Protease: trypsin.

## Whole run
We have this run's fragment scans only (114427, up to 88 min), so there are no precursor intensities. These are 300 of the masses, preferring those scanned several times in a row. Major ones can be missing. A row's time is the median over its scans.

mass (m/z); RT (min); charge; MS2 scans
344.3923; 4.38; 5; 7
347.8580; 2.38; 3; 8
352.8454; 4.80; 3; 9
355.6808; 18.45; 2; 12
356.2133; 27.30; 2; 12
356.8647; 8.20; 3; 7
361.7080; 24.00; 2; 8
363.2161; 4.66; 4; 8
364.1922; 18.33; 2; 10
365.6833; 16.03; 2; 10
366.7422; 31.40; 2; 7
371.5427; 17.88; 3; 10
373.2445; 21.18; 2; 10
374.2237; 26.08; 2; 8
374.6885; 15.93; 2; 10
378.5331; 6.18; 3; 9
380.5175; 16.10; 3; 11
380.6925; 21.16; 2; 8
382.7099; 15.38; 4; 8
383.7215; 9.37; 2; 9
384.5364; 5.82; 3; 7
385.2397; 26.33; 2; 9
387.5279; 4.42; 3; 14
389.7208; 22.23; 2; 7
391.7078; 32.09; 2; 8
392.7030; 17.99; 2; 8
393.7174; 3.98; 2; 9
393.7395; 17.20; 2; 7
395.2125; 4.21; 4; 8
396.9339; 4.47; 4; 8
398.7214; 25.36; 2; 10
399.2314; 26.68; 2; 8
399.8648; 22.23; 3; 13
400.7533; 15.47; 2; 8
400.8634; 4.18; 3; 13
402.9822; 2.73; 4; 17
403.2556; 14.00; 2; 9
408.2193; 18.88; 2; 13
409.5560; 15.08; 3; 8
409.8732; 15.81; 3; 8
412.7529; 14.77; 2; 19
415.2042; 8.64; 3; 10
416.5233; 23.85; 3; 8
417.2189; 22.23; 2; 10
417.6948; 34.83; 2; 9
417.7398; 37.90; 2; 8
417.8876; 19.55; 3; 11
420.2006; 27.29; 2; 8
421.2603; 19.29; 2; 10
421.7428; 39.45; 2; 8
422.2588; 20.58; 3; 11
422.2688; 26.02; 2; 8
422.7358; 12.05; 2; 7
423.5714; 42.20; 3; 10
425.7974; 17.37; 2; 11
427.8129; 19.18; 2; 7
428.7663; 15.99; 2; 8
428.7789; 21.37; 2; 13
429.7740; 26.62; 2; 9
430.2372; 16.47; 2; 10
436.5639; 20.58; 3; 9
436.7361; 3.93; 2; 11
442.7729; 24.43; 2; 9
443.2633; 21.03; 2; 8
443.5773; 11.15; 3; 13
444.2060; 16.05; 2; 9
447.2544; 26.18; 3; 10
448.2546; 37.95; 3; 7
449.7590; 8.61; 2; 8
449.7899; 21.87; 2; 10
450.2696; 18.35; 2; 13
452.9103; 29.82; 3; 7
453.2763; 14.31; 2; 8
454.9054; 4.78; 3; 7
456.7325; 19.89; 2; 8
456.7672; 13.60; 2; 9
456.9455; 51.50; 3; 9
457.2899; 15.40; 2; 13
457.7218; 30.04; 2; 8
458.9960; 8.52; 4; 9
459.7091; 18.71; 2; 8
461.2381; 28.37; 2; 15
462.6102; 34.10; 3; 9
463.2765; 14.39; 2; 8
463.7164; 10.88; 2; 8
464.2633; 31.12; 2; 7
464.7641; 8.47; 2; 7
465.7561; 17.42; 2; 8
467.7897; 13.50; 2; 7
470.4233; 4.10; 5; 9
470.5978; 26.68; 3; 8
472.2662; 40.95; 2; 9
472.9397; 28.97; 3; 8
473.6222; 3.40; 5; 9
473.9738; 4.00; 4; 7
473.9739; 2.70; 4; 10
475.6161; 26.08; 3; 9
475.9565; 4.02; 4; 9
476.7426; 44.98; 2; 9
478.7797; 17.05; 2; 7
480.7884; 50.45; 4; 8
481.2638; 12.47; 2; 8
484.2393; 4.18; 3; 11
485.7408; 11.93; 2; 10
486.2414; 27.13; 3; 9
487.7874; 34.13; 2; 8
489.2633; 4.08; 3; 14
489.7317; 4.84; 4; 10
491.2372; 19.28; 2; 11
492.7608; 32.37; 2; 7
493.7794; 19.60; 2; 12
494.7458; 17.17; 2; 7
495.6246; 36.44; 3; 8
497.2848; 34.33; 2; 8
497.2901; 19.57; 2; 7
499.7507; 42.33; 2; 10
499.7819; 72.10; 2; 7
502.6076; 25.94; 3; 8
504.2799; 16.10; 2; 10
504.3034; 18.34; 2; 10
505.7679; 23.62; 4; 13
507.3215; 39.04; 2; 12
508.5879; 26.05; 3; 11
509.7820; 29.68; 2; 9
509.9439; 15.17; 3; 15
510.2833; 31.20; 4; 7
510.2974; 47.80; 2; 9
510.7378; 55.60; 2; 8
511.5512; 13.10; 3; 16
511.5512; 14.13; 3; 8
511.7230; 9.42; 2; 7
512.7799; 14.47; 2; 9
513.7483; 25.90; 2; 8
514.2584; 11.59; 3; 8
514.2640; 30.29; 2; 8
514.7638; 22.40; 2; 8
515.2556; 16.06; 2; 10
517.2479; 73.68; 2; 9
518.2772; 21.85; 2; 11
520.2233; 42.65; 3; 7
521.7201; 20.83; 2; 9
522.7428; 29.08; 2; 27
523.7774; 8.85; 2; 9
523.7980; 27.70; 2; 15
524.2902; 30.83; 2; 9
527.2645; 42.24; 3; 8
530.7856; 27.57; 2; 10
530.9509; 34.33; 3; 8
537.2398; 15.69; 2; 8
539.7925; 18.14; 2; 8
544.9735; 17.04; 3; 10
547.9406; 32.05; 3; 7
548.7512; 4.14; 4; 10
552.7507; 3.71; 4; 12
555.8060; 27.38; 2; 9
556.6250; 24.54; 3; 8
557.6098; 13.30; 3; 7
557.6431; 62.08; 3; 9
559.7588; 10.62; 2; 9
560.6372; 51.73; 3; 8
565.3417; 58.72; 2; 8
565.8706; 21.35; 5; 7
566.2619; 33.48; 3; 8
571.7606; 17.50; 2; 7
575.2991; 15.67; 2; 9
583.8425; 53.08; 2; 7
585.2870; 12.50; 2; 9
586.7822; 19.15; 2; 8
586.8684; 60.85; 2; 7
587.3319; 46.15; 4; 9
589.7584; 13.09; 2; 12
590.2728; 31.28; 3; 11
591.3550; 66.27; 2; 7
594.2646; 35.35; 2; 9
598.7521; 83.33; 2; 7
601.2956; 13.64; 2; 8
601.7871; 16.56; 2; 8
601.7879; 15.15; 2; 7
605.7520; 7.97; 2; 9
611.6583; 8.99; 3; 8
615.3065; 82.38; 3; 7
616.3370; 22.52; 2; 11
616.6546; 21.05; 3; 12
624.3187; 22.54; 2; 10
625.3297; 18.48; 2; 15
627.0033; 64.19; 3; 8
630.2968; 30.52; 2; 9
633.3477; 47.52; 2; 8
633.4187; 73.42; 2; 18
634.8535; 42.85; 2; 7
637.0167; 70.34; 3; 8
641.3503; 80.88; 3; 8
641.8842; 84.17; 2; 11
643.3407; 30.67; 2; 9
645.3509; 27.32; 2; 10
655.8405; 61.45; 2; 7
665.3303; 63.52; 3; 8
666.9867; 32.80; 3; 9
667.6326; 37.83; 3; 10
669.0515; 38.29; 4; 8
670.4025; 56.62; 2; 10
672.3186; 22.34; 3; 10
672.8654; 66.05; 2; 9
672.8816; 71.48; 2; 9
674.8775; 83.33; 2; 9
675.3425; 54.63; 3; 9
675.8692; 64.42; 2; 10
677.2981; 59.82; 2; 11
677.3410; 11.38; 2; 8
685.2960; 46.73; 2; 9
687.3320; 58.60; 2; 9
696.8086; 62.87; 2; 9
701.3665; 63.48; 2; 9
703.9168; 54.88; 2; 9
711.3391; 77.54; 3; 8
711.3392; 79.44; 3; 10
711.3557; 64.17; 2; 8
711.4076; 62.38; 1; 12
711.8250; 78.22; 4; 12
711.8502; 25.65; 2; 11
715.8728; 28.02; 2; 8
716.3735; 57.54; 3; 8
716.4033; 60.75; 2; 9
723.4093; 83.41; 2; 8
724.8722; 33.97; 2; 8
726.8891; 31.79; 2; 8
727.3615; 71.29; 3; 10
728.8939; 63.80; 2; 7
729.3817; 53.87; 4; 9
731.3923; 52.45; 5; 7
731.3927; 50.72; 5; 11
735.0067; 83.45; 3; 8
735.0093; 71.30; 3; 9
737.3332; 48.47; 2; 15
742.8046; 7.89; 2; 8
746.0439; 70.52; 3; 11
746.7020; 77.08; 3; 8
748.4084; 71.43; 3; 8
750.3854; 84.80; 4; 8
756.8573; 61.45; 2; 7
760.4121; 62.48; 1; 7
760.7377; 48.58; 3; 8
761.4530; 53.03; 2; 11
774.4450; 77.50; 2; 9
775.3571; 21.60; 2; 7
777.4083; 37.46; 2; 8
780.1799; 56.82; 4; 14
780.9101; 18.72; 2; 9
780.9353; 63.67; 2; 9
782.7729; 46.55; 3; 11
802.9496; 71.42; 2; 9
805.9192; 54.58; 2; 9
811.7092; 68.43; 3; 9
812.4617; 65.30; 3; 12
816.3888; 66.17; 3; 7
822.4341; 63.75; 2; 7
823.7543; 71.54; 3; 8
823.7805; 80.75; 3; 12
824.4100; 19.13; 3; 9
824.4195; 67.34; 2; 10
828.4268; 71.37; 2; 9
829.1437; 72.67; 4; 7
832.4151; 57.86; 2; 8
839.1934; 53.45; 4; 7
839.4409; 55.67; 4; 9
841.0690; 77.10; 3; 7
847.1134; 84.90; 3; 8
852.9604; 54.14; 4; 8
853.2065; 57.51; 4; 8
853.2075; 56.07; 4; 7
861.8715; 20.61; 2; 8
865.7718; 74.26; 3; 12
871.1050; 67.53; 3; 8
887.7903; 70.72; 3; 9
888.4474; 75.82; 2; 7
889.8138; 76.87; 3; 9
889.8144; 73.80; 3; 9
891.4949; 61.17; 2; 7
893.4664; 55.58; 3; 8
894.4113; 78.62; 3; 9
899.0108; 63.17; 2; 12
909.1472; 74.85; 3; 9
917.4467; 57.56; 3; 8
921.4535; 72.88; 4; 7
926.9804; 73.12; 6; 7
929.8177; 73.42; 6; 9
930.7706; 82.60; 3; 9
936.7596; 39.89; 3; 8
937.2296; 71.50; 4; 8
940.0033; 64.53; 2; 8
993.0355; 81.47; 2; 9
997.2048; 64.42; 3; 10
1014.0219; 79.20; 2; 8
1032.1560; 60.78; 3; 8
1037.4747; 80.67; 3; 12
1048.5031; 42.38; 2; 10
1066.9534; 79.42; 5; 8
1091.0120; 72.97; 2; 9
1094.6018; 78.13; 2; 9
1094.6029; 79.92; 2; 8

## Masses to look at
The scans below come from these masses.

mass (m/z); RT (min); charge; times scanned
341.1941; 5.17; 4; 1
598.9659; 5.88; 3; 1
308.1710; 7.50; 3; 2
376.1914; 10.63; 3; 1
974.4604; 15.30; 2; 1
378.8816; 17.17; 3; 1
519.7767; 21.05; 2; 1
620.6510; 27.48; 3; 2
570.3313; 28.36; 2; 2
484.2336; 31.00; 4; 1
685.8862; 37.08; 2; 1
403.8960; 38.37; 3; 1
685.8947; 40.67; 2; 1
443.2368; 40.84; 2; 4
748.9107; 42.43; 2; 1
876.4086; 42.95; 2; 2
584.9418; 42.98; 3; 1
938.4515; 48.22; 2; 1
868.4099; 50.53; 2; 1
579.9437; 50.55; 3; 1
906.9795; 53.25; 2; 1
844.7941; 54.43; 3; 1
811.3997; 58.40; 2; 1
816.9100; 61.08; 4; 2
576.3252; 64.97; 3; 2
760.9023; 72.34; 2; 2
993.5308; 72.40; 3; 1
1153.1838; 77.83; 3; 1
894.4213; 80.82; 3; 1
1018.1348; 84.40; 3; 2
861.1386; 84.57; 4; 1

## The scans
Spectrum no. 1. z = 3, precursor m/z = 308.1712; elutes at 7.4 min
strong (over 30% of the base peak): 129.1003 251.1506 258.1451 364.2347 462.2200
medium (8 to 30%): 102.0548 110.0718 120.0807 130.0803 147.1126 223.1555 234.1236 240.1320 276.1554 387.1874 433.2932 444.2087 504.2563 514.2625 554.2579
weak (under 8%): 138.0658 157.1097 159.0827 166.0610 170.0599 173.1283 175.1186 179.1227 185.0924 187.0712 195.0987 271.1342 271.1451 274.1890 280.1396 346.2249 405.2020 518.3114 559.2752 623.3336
Sequences that fit:
1. LHLPGEEK [0.99]
Interpreted peaks:
| m/z | ion |
|---|---|
| 102.05 | imm(E) |
| 110.07 | imm(H) |
| 147.11 | y1 |
| 187.07 | internal-GE |
| 223.16 | a2 |
| 251.15 | b2 |
| 258.15 | y2-H2O |
| 271.13 | y5-H2O²⁺ |
| 276.16 | y2 |
| 280.14 | y5²⁺ |
| 346.22 | b3-H2O |
| 364.23 | b3 |
| 387.19 | y3-H2O |
| 405.20 | y3 |
| 444.21 | y4-H2O |
| 462.22 | y4 |
| 518.31 | b5 |
| 559.28 | y5 |

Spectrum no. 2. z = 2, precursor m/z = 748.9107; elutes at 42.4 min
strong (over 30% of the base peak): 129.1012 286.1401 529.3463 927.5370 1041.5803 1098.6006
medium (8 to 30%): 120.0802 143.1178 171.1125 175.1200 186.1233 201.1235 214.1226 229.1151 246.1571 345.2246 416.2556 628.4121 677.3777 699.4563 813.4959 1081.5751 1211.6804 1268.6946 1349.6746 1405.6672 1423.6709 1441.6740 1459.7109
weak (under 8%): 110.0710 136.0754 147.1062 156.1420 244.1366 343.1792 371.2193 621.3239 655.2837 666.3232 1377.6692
Sequences that fit:
1. GLDLGNNNAVLAVAR [0.99]
Interpreted peaks:
| m/z | ion |
|---|---|
| 143.12 | a2 |
| 171.11 | b2 |
| 175.12 | y1 |
| 246.16 | y2 |
| 286.14 | b3 |
| 345.22 | y3 |
| 416.26 | y4 |
| 529.35 | y5 |
| 628.41 | y6 |
| 666.32 | b7-H2O |
| 699.46 | y7 |
| 813.50 | y8 |
| 927.54 | y9 |
| 1041.58 | y10 |
| 1081.58 | b11 |
| 1098.60 | y11 |
| 1211.68 | y12 |

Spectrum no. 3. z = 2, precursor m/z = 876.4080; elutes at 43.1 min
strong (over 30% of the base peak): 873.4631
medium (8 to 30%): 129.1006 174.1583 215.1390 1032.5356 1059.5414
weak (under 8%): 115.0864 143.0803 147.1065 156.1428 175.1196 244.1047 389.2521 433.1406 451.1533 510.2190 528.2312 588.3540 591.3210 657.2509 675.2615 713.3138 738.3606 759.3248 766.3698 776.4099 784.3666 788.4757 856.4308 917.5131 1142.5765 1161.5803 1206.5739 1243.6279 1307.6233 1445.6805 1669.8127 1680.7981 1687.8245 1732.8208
Sequences that fit:
1. EISDTM(ox)WPGQAMTLR [0.99]
Interpreted peaks:
| m/z | ion |
|---|---|
| 175.12 | y1 |
| 215.14 | a2 |
| 389.25 | y3 |
| 451.15 | internal-SDTM(ox) |
| 528.23 | b5-H2O |
| 591.32 | y5 |
| 675.26 | b6-H2O |
| 776.41 | y7 |
| 856.43 | y8-NH3 |
| 873.46 | y8 |
| 1059.54 | y9 |
| 1142.58 | y10-CH4SO |
| 1206.57 | y10 |
| 1243.63 | y11-CH4SO |
| 1307.62 | y11 |
| 1445.68 | y13-CH4SO |

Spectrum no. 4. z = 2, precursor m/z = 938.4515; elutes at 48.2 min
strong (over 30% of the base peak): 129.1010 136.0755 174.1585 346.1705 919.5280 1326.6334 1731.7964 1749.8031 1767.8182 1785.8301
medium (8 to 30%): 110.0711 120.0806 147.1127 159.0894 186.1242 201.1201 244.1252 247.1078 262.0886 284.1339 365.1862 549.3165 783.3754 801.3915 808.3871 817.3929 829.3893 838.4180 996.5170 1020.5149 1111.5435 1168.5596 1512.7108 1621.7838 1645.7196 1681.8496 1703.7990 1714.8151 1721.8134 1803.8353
Sequences that fit:
1. YTVWSQDGQYVALMSK [0.90]
Interpreted peaks:
| m/z | ion |
|---|---|
| 129.10 | y1-H2O |
| 136.08 | imm(Y) |
| 147.11 | y1 |
| 159.09 | imm(W) |
| 247.11 | b2-H2O |
| 365.19 | y3 |
| 996.52 | y9 |
| 1111.54 | y10 |
| 1326.63 | y12 |
| 1512.71 | y13 |

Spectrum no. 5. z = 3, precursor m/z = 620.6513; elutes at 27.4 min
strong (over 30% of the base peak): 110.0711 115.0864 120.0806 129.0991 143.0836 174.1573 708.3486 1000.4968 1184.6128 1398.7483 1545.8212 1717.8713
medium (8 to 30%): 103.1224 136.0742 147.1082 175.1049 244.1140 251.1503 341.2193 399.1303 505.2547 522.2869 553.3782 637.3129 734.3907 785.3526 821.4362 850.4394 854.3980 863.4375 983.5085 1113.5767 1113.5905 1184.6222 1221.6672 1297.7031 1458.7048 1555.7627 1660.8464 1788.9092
Sequences that fit:
1. AAGDFTIAIHEAEHHIK [0.99]
Interpreted peaks:
| m/z | ion |
|---|---|
| 110.07 | imm(H) |
| 115.09 | a2 |
| 120.08 | imm(F) |
| 143.08 | b2 |
| 251.15 | internal-IH |
| 734.39 | y6 |
| 850.44 | y15-H2O²⁺ |
| 863.44 | y7 |
| 1000.50 | y8 |
| 1113.58 | y9 |
| 1184.61 | y10 |
| 1297.70 | y11 |
| 1398.75 | y12 |
| 1545.82 | y13 |
| 1660.85 | y14 |
| 1717.87 | y15 |
| 1788.91 | y16 |

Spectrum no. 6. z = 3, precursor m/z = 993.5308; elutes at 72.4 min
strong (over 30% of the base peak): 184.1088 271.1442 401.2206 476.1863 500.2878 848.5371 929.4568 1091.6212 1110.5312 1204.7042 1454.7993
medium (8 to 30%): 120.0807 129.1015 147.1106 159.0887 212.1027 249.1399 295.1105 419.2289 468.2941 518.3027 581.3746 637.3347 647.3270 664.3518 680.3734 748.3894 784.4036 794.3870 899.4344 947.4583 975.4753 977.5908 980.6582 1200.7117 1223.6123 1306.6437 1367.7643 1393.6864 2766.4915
Sequences that fit:
1. NPPILETTEDLTSLSYLNEPAVLHAIK [0.90]
Interpreted peaks:
| m/z | ion |
|---|---|
| 129.10 | y1-H2O |
| 147.11 | y1 |
| 184.11 | a2 |
| 212.10 | b2 |
| 468.29 | y4 |
| 518.30 | b5-NH3 |
| 581.37 | y5 |
| 748.39 | b7-NH3 |
| 848.54 | y8 |
| 977.59 | y9 |
| 1091.62 | y10 |
| 1110.53 | b10 |
| 1204.70 | y11 |
| 1223.61 | b11 |
| 1306.64 | b12-H2O |
| 1367.76 | y12 |
| 1393.69 | b13-H2O |
| 1454.80 | y13 |

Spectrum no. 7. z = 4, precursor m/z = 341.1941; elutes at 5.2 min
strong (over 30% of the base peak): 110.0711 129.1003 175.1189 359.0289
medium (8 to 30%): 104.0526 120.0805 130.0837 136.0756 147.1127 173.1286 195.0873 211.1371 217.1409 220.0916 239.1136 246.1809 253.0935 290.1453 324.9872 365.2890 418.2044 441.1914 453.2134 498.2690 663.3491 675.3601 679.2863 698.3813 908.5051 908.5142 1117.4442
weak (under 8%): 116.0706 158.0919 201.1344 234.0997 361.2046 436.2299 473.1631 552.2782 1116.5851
Sequences that fit:
1. HTSKPISIHDVK [0.99]
Interpreted peaks:
| m/z | ion |
|---|---|
| 110.07 | imm(H) |
| 130.08 | y1-NH3 |
| 147.11 | y1 |
| 239.11 | b2 |
| 246.18 | y2 |
| 361.20 | y3 |
| 436.23 | b4-H2O |
| 498.27 | y4 |
| 663.35 | internal-PISIHD |
| 698.38 | y6 |
| 908.51 | y8 |
| 1116.59 | b10 |

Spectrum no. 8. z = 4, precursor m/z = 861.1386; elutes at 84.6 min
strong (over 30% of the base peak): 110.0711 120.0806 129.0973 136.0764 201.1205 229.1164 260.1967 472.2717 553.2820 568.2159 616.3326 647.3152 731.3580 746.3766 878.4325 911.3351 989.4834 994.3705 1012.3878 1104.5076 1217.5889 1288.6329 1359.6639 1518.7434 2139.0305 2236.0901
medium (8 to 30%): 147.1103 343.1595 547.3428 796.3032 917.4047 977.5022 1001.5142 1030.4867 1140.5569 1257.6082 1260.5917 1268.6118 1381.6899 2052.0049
Sequences that fit:
1. HWDEPMDTLQDLSEQEQAALDGWVSHFEK [0.90]
Interpreted peaks:
| m/z | ion |
|---|---|
| 110.07 | imm(H) |
| 120.08 | imm(F) |
| 147.11 | y1 |
| 568.22 | b4 |
| 647.32 | y5 |
| 746.38 | y6 |
| 796.30 | b6 |
| 911.34 | b7 |
| 989.48 | y8 |
| 994.37 | b8-H2O |
| 1012.39 | b8 |
| 1104.51 | y9 |
| 1217.59 | y10 |
| 1257.61 | y22-NH3²⁺ |
| 1288.63 | y11 |
| 1359.66 | y12 |
Looks chimeric with: LDNPSGSLEFHLEYVFNGSPDIK/3 at m/z 860.08, with b2 229.12, y2 260.20, b3 343.16, y6 616.33, y11 1268.61, y12 1381.69, y18 2052.00, y19 2139.03, y20 2236.09

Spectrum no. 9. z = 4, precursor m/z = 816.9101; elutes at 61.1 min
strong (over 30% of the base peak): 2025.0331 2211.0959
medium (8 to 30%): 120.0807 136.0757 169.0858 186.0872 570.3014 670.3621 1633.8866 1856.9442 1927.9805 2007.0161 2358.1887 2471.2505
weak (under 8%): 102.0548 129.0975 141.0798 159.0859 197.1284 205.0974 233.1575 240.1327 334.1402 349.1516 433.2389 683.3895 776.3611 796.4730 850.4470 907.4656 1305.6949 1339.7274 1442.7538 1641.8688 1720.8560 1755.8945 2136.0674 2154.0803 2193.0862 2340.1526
Sequences that fit:
1. ANYSTGSILFGEPATNAQHSFFQLIHQGTK [0.50]
2. ANYSTGSILFGEPATNAQHSFFQLLHQGTK [0.50]
Interpreted peaks, assuming the first:
| m/z | ion |
|---|---|
| 102.05 | imm(E) |
| 120.08 | imm(F) |
| 136.08 | imm(Y) |
| 186.09 | b2 |
| 205.10 | internal-FG |
| 334.14 | internal-FGE |
| 349.15 | b3 |
| 433.24 | y4 |
| 570.30 | y5 |
| 683.39 | y6 |
| 776.36 | b8-H2O |
| 796.47 | y7 |
| 1305.69 | y11 |
| 1442.75 | y12 |
| 1641.87 | y14 |
| 1755.89 | y15 |
| 1856.94 | y16 |
| 1927.98 | y17 |
| 2007.02 | y18-H2O |
| 2025.03 | y18 |
| 2136.07 | y19-H2O |
| 2154.08 | y19 |
| 2193.09 | y20-H2O |
| 2211.10 | y20 |
| 2340.15 | y21-H2O |
| 2358.19 | y21 |
| 2471.25 | y22 |

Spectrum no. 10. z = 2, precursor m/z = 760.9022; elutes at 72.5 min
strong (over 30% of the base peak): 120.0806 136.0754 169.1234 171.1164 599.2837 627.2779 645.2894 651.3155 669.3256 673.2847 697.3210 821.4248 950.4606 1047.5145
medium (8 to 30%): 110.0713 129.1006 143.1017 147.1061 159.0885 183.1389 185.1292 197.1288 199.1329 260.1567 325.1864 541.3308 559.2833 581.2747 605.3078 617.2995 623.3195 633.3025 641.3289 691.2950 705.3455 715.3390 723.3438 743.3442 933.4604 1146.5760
Sequences that fit:
1. NPLFSYVEPVVVAS [0.60]
Interpreted peaks:
| m/z | ion |
|---|---|
| 120.08 | imm(F) |
| 136.08 | imm(Y) |
| 325.19 | b3 |
| 559.28 | b5 |
| 821.42 | b7 |
| 950.46 | b8 |
| 1047.51 | b9 |
| 1146.58 | b10 |

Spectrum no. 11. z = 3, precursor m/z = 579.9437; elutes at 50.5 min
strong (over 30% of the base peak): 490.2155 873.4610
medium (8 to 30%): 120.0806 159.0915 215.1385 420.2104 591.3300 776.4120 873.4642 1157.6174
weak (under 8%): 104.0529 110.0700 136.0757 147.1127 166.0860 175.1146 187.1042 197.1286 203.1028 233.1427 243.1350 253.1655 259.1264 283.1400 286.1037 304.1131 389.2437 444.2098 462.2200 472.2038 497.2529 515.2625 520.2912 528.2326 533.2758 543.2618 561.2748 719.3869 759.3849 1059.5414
Sequences that fit:
1. EISDTMWPGQAMTLR as its M+2 isotope [0.99]
Interpreted peaks:
| m/z | ion |
|---|---|
| 104.05 | imm(M) |
| 159.09 | imm(W) |
| 215.14 | a2 |
| 243.14 | b2 |
| 283.14 | internal-PGQ |
| 286.10 | internal-SDT-H2O |
| 304.11 | internal-SDT |
| 472.20 | internal-MWPG |
| 520.29 | y4 |
| 528.23 | b5-H2O |
| 591.33 | y5 |
| 719.39 | y6 |
| 759.38 | y7-NH3 |
| 776.41 | y7 |
| 873.46 | y8 |
| 1059.54 | y9 |

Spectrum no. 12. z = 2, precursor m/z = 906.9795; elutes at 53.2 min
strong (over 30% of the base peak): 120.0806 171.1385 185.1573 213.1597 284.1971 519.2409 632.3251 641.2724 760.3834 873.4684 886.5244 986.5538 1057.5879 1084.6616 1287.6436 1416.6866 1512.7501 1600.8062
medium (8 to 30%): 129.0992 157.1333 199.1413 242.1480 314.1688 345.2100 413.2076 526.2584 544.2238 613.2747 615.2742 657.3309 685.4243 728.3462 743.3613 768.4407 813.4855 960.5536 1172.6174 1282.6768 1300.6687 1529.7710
Sequences that fit:
1. LVALEDDAILQLNEEK [0.99]
Interpreted peaks:
| m/z | ion |
|---|---|
| 213.16 | b2 |
| 242.15 | internal-LQ |
| 284.20 | b3 |
| 314.17 | internal-ALE |
| 519.24 | y4 |
| 632.33 | y5 |
| 743.36 | y6-NH3 |
| 760.38 | y6 |
| 873.47 | y7 |
| 986.55 | y8 |
| 1057.59 | y9 |
| 1172.62 | y10 |
| 1287.64 | y11 |
| 1416.69 | y12 |
| 1512.75 | y13-NH3 |
| 1529.77 | y13 |
| 1600.81 | y14 |

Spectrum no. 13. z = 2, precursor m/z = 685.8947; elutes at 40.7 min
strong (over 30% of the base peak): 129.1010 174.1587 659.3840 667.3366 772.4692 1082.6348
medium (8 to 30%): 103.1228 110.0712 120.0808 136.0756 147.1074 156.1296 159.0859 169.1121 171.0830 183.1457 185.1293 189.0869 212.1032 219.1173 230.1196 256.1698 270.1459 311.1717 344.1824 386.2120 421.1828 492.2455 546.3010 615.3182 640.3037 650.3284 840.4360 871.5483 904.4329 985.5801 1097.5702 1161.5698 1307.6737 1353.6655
Sequences that fit:
1. STVPNVIINGISR as its M+1 isotope [0.99]
Interpreted peaks:
| m/z | ion |
|---|---|
| 189.09 | b2 |
| 270.15 | b3-H2O |
| 311.17 | internal-VPN |
| 546.30 | y5 |
| 659.38 | y6 |
| 772.47 | y7 |
| 985.58 | y9 |
| 1082.63 | y10 |

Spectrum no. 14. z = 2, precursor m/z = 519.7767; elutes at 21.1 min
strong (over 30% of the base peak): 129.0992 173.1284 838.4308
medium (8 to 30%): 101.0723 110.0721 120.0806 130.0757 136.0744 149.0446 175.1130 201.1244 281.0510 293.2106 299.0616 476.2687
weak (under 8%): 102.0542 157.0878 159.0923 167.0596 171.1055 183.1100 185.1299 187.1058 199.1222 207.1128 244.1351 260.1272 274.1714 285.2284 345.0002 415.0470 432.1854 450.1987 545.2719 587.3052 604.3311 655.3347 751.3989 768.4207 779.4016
Sequences that fit:
1. TVSFQSLEK [0.99]
Interpreted peaks:
| m/z | ion |
|---|---|
| 101.07 | imm(Q) |
| 102.05 | imm(E) |
| 120.08 | imm(F) |
| 173.13 | a2 |
| 183.11 | b2-H2O |
| 187.11 | internal-VS |
| 201.12 | b2 |
| 450.20 | internal-SFQS |
| 476.27 | y4 |
| 545.27 | b5-H2O |
| 587.31 | y5-NH3 |
| 604.33 | y5 |
| 751.40 | y6 |
| 838.43 | y7 |

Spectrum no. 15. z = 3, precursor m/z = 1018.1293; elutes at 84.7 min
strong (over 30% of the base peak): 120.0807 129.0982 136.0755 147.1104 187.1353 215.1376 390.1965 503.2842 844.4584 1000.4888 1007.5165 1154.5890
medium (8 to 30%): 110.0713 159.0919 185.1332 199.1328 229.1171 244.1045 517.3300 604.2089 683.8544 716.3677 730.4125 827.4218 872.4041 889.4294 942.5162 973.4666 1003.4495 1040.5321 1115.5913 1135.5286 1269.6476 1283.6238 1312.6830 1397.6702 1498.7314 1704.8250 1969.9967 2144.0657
Sequences that fit:
1. NSGFEGPWGAASNMFTNEFYNNLLNEK as its M+1 isotope [0.85]
Interpreted peaks:
| m/z | ion |
|---|---|
| 120.08 | imm(F) |
| 136.08 | imm(Y) |
| 147.11 | y1 |
| 159.09 | imm(W) |
| 390.20 | y3 |
| 503.28 | y4 |
| 730.41 | y6 |
| 827.42 | y7-NH3 |
| 844.46 | y7 |
| 1007.52 | y8 |
| 1154.59 | y9 |
| 1283.62 | y10 |
| 1397.67 | y11 |
| 1498.73 | y12 |

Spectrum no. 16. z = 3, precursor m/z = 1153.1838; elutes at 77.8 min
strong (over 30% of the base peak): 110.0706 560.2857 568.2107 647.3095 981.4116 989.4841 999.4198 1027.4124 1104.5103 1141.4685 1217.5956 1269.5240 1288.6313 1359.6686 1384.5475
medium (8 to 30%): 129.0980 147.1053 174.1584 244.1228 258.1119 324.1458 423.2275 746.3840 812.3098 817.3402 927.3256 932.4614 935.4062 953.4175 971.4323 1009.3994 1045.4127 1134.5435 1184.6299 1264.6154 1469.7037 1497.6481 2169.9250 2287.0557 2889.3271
Relative to scan 8, this peptide measures about 16.00 Da heavier. The peaks in common include that scan's b4, y5, y6, y8, y9, y10, y11 and y12. Moved by the same mass: scan 8's b6 to 812.31, b7 to 927.33.
Sequences that fit:
1. HWDEPM(ox)DTLQDLSEQEQAALDGWVSHFEK [0.99]
Interpreted peaks:
| m/z | ion |
|---|---|
| 110.07 | imm(H) |
| 324.15 | b2 |
| 423.23 | y3 |
| 560.29 | y4 |
| 568.21 | b4 |
| 647.31 | y5 |
| 746.38 | y6 |
| 812.31 | b6 |
| 927.33 | b7 |
| 932.46 | y7 |
| 989.48 | y8 |
| 1104.51 | y9 |
| 1141.47 | b9 |
| 1217.60 | y10 |
| 1269.52 | b10 |
| 1288.63 | y11 |
| 1359.67 | y12 |
| 1384.55 | b11 |
| 1469.70 | y13-H2O |
| 1497.65 | b12 |
| 2169.93 | b18 |

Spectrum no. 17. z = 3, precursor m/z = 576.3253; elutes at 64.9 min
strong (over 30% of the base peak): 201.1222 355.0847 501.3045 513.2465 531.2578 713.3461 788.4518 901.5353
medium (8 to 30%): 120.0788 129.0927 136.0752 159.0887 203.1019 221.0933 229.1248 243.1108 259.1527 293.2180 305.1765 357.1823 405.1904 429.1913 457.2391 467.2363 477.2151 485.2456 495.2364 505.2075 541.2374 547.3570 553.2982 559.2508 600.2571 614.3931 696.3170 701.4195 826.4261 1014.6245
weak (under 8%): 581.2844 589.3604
Sequences that fit:
1. DIGAENLIISSLPVGTK [0.99]
Interpreted peaks:
| m/z | ion |
|---|---|
| 201.12 | a2 |
| 305.18 | y3 |
| 357.18 | b4 |
| 501.30 | y5 |
| 600.26 | b6 |
| 614.39 | y6 |
| 696.32 | b7-NH3 |
| 701.42 | y7 |
| 713.35 | b7 |
| 788.45 | y8 |
| 826.43 | b8 |
| 901.54 | y9 |
| 1014.62 | y10 |

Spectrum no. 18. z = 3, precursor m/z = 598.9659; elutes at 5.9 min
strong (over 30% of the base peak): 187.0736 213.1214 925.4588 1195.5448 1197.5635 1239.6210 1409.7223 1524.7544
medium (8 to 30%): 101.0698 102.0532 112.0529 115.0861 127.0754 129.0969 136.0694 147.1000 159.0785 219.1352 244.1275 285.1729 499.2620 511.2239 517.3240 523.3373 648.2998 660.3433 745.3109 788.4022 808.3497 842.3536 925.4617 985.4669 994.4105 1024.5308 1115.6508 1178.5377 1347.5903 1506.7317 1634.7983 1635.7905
Sequences that fit:
1. AAQDGLSQVHQTQQQR [0.90]
Interpreted peaks:
| m/z | ion |
|---|---|
| 101.07 | imm(Q) |
| 115.09 | a2 |
| 660.34 | y5 |
| 788.40 | y6 |
| 925.46 | y7 |
| 1024.53 | y8 |
| 1239.62 | y10 |
| 1409.72 | y12 |
| 1506.73 | y13-H2O |
| 1524.75 | y13 |
| 1634.80 | y14-H2O |
| 1635.79 | y14-NH3 |

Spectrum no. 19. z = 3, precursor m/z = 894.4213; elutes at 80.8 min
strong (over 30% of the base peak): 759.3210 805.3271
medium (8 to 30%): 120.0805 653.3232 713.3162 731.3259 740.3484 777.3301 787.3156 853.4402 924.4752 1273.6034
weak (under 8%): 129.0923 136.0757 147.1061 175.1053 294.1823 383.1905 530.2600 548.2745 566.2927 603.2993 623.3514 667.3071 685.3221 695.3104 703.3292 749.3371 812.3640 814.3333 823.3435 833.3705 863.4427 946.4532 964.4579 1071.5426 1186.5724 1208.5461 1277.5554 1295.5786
Sequences that fit:
1. ETLGFSSELEDSISDFAISSGSQFK [0.99]
Interpreted peaks:
| m/z | ion |
|---|---|
| 120.08 | imm(F) |
| 294.18 | y2 |
| 383.19 | b4-H2O |
| 530.26 | b5-H2O |
| 548.27 | b5 |
| 566.29 | y5 |
| 653.32 | y6 |
| 685.32 | y13-NH3²⁺ |
| 740.35 | y7 |
| 833.37 | b8-H2O |
| 853.44 | y8 |
| 924.48 | y9 |
| 946.45 | b9-H2O |
| 964.46 | b9 |
| 1071.54 | y10 |
| 1186.57 | y11 |
| 1208.55 | b11 |
| 1273.60 | y12 |
| 1277.56 | b12-H2O |
| 1295.58 | b12 |

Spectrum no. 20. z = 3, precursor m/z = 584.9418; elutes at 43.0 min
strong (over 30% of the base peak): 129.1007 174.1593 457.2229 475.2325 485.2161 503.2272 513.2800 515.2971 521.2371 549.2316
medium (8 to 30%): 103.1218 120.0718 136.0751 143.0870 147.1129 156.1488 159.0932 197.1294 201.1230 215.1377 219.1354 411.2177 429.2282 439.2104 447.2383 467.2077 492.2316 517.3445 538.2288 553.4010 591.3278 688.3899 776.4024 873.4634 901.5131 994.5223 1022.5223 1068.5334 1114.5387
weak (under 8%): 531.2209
Sequences that fit:
1. EISDTM(ox)WPGQAMTLR as its M+1 isotope [0.55]
Interpreted peaks:
| m/z | ion |
|---|---|
| 159.09 | imm(W) |
| 215.14 | a2 |
| 591.33 | y5 |
| 776.40 | y7 |
| 873.46 | y8 |

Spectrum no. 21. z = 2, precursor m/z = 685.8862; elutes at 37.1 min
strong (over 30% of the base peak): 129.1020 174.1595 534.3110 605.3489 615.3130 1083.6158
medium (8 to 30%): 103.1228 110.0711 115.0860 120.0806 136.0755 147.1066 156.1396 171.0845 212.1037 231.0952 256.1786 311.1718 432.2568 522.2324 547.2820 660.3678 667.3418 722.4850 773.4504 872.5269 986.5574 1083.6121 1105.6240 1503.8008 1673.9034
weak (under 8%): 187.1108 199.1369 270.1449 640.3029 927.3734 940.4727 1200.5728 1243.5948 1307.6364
Sequences that fit:
1. STVPNVIIN(deam)GISR [0.98]
Interpreted peaks:
| m/z | ion |
|---|---|
| 270.14 | b3-H2O |
| 432.26 | y4 |
| 547.28 | y5 |
| 660.37 | y6 |
| 773.45 | y7 |
| 872.53 | y8 |
| 986.56 | y9 |
| 1083.62 | y10 |

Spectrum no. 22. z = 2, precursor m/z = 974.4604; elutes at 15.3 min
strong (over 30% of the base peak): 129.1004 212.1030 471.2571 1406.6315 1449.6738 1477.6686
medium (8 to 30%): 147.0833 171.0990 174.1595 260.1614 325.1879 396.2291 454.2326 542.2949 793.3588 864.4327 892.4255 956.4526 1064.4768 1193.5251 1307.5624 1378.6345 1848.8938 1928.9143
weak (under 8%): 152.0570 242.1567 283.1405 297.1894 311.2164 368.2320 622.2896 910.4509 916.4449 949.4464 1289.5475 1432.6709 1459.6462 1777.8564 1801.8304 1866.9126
Sequences that fit:
1. RYGSSAGNVGDEGGVAPNIQ [0.99]
Interpreted peaks:
| m/z | ion |
|---|---|
| 212.10 | internal-PN |
| 260.16 | y2 |
| 283.14 | internal-APN |
| 325.19 | internal-PNI |
| 454.23 | y4-NH3 |
| 471.26 | y4 |
| 542.29 | y5 |
| 622.29 | b6 |
| 793.36 | b8 |
| 864.43 | a9 |
| 892.43 | b9 |
| 949.45 | b10 |
| 1064.48 | b11 |
| 1193.53 | b12 |
| 1289.55 | b14-H2O |
| 1307.56 | b14 |
| 1378.63 | a15 |
| 1406.63 | b15 |
| 1449.67 | a16 |
| 1459.65 | b16-H2O |
| 1477.67 | b16 |
| 1801.83 | b19 |

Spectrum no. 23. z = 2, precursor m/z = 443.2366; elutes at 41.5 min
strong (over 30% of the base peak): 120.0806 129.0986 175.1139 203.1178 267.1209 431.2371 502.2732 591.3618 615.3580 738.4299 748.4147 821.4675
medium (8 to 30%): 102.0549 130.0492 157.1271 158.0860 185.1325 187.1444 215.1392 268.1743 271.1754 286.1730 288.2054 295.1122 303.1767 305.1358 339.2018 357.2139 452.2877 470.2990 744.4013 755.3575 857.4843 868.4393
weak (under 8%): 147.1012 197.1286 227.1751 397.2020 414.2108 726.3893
Sequences that fit:
1. M(ox)FFGVLR [0.50]
Interpreted peaks:
| m/z | ion |
|---|---|
| 120.08 | imm(F) |
| 267.12 | a2 |
| 271.18 | y2-NH3 |
| 288.21 | y2 |
| 295.11 | b2 |
| 591.36 | y5 |
| 738.43 | y6 |

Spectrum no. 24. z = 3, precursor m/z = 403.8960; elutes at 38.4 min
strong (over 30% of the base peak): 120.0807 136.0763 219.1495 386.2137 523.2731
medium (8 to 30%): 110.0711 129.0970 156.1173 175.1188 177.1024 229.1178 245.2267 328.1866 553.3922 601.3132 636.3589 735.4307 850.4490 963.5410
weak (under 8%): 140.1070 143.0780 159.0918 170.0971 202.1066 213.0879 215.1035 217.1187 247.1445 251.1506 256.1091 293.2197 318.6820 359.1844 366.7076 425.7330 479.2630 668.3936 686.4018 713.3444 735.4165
Sequences that fit:
1. FVIDVLHPNR [0.99]
Interpreted peaks:
| m/z | ion |
|---|---|
| 110.07 | imm(H) |
| 120.08 | imm(F) |
| 175.12 | y1 |
| 215.10 | internal-DV |
| 219.15 | a2 |
| 229.12 | internal-ID |
| 247.14 | b2 |
| 251.15 | internal-LH |
| 318.68 | y5²⁺ |
| 328.19 | internal-VID |
| 386.21 | y3 |
| 425.73 | y7²⁺ |
| 523.27 | y4 |
| 636.36 | y5 |
| 735.43 | y6 |
| 850.45 | y7 |
| 963.54 | y8 |

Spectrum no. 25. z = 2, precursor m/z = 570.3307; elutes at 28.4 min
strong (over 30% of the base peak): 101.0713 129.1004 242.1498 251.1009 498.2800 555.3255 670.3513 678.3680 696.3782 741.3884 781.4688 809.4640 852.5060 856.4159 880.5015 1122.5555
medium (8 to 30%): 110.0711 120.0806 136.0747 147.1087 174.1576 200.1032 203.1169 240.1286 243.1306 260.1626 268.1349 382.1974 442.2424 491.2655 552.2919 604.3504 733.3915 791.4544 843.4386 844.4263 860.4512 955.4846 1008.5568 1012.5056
Sequences that fit:
1. RGGVGAPTIAQI [0.90]
Interpreted peaks:
| m/z | ion |
|---|---|
| 101.07 | imm(Q) |
| 242.15 | y2-H2O |
| 243.13 | y2-NH3 |
| 260.16 | y2 |
| 498.28 | b6 |
| 678.37 | b8-H2O |
| 696.38 | b8 |
| 781.47 | a9 |
| 791.45 | b9-H2O |
| 809.46 | b9 |
| 852.51 | a10 |
| 880.50 | b10 |
| 1008.56 | b11 |

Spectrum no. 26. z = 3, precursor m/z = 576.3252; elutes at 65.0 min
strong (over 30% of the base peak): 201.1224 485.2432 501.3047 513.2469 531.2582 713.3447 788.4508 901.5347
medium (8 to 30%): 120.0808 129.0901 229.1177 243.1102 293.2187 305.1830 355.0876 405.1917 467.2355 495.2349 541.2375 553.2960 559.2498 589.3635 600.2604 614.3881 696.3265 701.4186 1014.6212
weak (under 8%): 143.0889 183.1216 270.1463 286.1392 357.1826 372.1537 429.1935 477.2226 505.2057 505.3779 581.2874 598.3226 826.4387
Same precursor as scan 17 and at about the same time. Recurring here: scan 17's b8, y3, y5, y6, y7, y8, y9 and y10.
Sequences that fit:
1. DIGAENLIISSLPVGTK [0.99]
Interpreted peaks:
| m/z | ion |
|---|---|
| 201.12 | a2 |
| 229.12 | b2 |
| 286.14 | b3 |
| 305.18 | y3 |
| 357.18 | b4 |
| 372.15 | internal-GAEN |
| 501.30 | y5 |
| 600.26 | b6 |
| 614.39 | y6 |
| 696.33 | b7-NH3 |
| 701.42 | y7 |
| 713.34 | b7 |
| 788.45 | y8 |
| 826.44 | b8 |
| 901.53 | y9 |
| 1014.62 | y10 |

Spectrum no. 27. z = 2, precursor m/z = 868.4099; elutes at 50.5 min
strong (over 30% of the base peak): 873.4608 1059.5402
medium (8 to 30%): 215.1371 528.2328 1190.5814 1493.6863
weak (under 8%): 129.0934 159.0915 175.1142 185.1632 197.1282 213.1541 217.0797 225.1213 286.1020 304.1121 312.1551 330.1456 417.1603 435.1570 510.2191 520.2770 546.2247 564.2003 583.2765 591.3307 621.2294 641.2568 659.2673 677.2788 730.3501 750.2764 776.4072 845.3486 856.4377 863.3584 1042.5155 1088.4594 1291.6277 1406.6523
Against scan 3, this peptide measures about 16.00 Da lighter. The peaks in common include that scan's y5, y7, y8 and y9. Shifted by that mass: that scan's y10 to 1190.58, y11 to 1291.63.
Sequences that fit:
1. EISDTMWPGQAMTLR [0.99]
Interpreted peaks:
| m/z | ion |
|---|---|
| 159.09 | imm(W) |
| 215.14 | a2 |
| 217.08 | internal-DT |
| 225.12 | b2-H2O |
| 286.10 | internal-SDT-H2O |
| 304.11 | internal-SDT |
| 312.16 | b3-H2O |
| 435.16 | internal-SDTM |
| 528.23 | b5-H2O |
| 591.33 | y5 |
| 659.27 | b6-H2O |
| 677.28 | b6 |
| 776.41 | y7 |
| 845.35 | b7-H2O |
| 856.44 | y8-NH3 |
| 863.36 | b7 |
| 873.46 | y8 |
| 1042.52 | y9-NH3 |
| 1059.54 | y9 |
| 1190.58 | y10 |
| 1291.63 | y11 |
| 1406.65 | y12 |
| 1493.69 | y13 |

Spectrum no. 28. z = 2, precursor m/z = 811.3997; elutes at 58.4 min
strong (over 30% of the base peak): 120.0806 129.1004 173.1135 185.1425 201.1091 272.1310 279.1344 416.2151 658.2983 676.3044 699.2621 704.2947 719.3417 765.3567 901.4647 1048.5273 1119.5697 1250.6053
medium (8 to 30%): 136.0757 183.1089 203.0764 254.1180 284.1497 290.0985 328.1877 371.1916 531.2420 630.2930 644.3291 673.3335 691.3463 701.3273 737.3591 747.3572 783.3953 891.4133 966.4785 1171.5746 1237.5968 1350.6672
Sequences that fit:
1. EAAVMAFGSILDGPDK as its M+1 isotope [0.90]
Interpreted peaks:
| m/z | ion |
|---|---|
| 120.08 | imm(F) |
| 254.12 | b3-H2O |
| 371.19 | b4 |
| 416.22 | y4 |
| 531.24 | y5 |
| 644.33 | y6 |
| 901.46 | y9 |
| 1048.53 | y10 |
| 1119.57 | y11 |
| 1250.61 | y12 |

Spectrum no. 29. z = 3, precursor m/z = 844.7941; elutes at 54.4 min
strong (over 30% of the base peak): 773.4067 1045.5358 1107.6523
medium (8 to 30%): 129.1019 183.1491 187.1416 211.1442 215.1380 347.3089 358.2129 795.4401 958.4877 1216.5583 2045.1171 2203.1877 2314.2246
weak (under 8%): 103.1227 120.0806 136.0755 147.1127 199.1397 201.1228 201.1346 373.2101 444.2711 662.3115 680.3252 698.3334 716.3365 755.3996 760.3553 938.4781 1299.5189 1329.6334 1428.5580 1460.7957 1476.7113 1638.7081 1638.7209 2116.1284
Sequences that fit:
1. SIQSAPQVLFSHEPPLEIQGVVR as its M+1 isotope [0.65]
Interpreted peaks:
| m/z | ion |
|---|---|
| 120.08 | imm(F) |
| 201.12 | b2 |
| 1107.65 | y10 |
| 1460.80 | y13 |
| 2045.12 | y18 |
| 2203.19 | y20 |
| 2314.22 | y21-NH3 |

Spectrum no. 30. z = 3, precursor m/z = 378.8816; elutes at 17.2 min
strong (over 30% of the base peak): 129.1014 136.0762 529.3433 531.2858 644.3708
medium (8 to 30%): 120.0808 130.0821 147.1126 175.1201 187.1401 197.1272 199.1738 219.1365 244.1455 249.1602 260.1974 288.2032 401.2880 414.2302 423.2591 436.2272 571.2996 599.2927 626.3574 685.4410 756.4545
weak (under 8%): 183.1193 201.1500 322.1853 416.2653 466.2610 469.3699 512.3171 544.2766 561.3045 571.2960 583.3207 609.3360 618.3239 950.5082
Sequences that fit:
1. ALHNYIYLK [0.99]
Interpreted peaks:
| m/z | ion |
|---|---|
| 129.10 | y1-H2O |
| 136.08 | imm(Y) |
| 147.11 | y1 |
| 260.20 | y2 |
| 322.19 | b3 |
| 423.26 | y3 |
| 436.23 | b4 |
| 571.30 | a5 |
| 599.29 | b5 |
| 950.51 | y7 |

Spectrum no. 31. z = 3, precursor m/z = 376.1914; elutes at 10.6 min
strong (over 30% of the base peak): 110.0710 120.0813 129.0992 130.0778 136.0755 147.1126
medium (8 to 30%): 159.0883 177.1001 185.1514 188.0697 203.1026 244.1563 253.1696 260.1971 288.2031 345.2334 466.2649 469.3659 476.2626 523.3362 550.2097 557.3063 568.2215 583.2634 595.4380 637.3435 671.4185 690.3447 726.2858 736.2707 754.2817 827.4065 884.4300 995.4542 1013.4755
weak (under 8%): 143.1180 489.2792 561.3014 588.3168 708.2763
Sequences that fit:
1. LEGHEDWIK [0.90]
Interpreted peaks:
| m/z | ion |
|---|---|
| 110.07 | imm(H) |
| 147.11 | y1 |
| 260.20 | y2 |
| 561.30 | y4 |
| 690.34 | y5 |
| 827.41 | y6 |
| 884.43 | y7 |
| 995.45 | y8-H2O |
| 1013.48 | y8 |

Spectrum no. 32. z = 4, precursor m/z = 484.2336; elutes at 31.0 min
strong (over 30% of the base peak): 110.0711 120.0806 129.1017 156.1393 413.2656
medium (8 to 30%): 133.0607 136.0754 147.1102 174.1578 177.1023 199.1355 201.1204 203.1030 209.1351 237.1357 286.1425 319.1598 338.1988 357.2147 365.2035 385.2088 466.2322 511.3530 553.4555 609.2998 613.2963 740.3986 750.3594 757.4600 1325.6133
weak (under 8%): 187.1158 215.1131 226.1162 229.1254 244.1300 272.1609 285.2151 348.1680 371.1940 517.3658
Sequences that fit:
1. HVEKDGFEEIHFFGDK [0.90]
Interpreted peaks:
| m/z | ion |
|---|---|
| 110.07 | imm(H) |
| 120.08 | imm(F) |
| 129.10 | y1-H2O |
| 147.11 | y1 |
| 237.14 | b2 |
| 244.13 | y2-H2O |
| 319.16 | y3 |
| 348.17 | b3-H2O |
| 357.21 | internal-VEK |
| 466.23 | y4 |
| 609.30 | b5 |
| 613.30 | y5 |
| 750.36 | y6 |
| 1325.61 | y11 |

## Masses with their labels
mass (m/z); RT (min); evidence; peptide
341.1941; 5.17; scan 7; HTSKPISIHDVK
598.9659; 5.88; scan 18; AAQDGLSQVHQTQQQR
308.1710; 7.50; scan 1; LHLPGEEK
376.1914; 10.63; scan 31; LEGHEDWIK
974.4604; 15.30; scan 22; RYGSSAGNVGDEGGVAPNIQ
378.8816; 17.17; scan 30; ALHNYIYLK
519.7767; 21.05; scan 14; TVSFQSLEK
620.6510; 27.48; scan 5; AAGDFTIAIHEAEHHIK
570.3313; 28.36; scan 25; RGGVGAPTIAQI
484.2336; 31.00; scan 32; HVEKDGFEEIHFFGDK
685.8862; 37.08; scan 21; STVPNVIIN(deam)GISR
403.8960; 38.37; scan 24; FVIDVLHPNR
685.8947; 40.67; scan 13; STVPNVIINGISR as its M+1 isotope
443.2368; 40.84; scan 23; M(ox)FFGVLR (uncertain)
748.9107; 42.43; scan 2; GLDLGNNNAVLAVAR
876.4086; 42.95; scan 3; EISDTM(ox)WPGQAMTLR
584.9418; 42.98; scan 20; EISDTM(ox)WPGQAMTLR as its M+1 isotope (uncertain)
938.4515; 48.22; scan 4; YTVWSQDGQYVALMSK
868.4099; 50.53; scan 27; EISDTMWPGQAMTLR
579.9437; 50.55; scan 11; EISDTMWPGQAMTLR as its M+2 isotope
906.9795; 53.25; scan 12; LVALEDDAILQLNEEK
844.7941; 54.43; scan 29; SIQSAPQVLFSHEPPLEIQGVVR as its M+1 isotope (uncertain)
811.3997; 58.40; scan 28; EAAVMAFGSILDGPDK as its M+1 isotope
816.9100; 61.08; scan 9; ANYSTGSILFGEPATNAQHSFFQLIHQGTK (I or L uncertain)
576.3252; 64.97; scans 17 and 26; DIGAENLIISSLPVGTK
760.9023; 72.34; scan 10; NPLFSYVEPVVVAS (uncertain)
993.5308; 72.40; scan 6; NPPILETTEDLTSLSYLNEPAVLHAIK
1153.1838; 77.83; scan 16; HWDEPM(ox)DTLQDLSEQEQAALDGWVSHFEK
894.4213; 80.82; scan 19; ETLGFSSELEDSISDFAISSGSQFK
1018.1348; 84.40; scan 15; NSGFEGPWGAASNMFTNEFYNNLLNEK as its M+1 isotope
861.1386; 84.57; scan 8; HWDEPMDTLQDLSEQEQAALDGWVSHFEK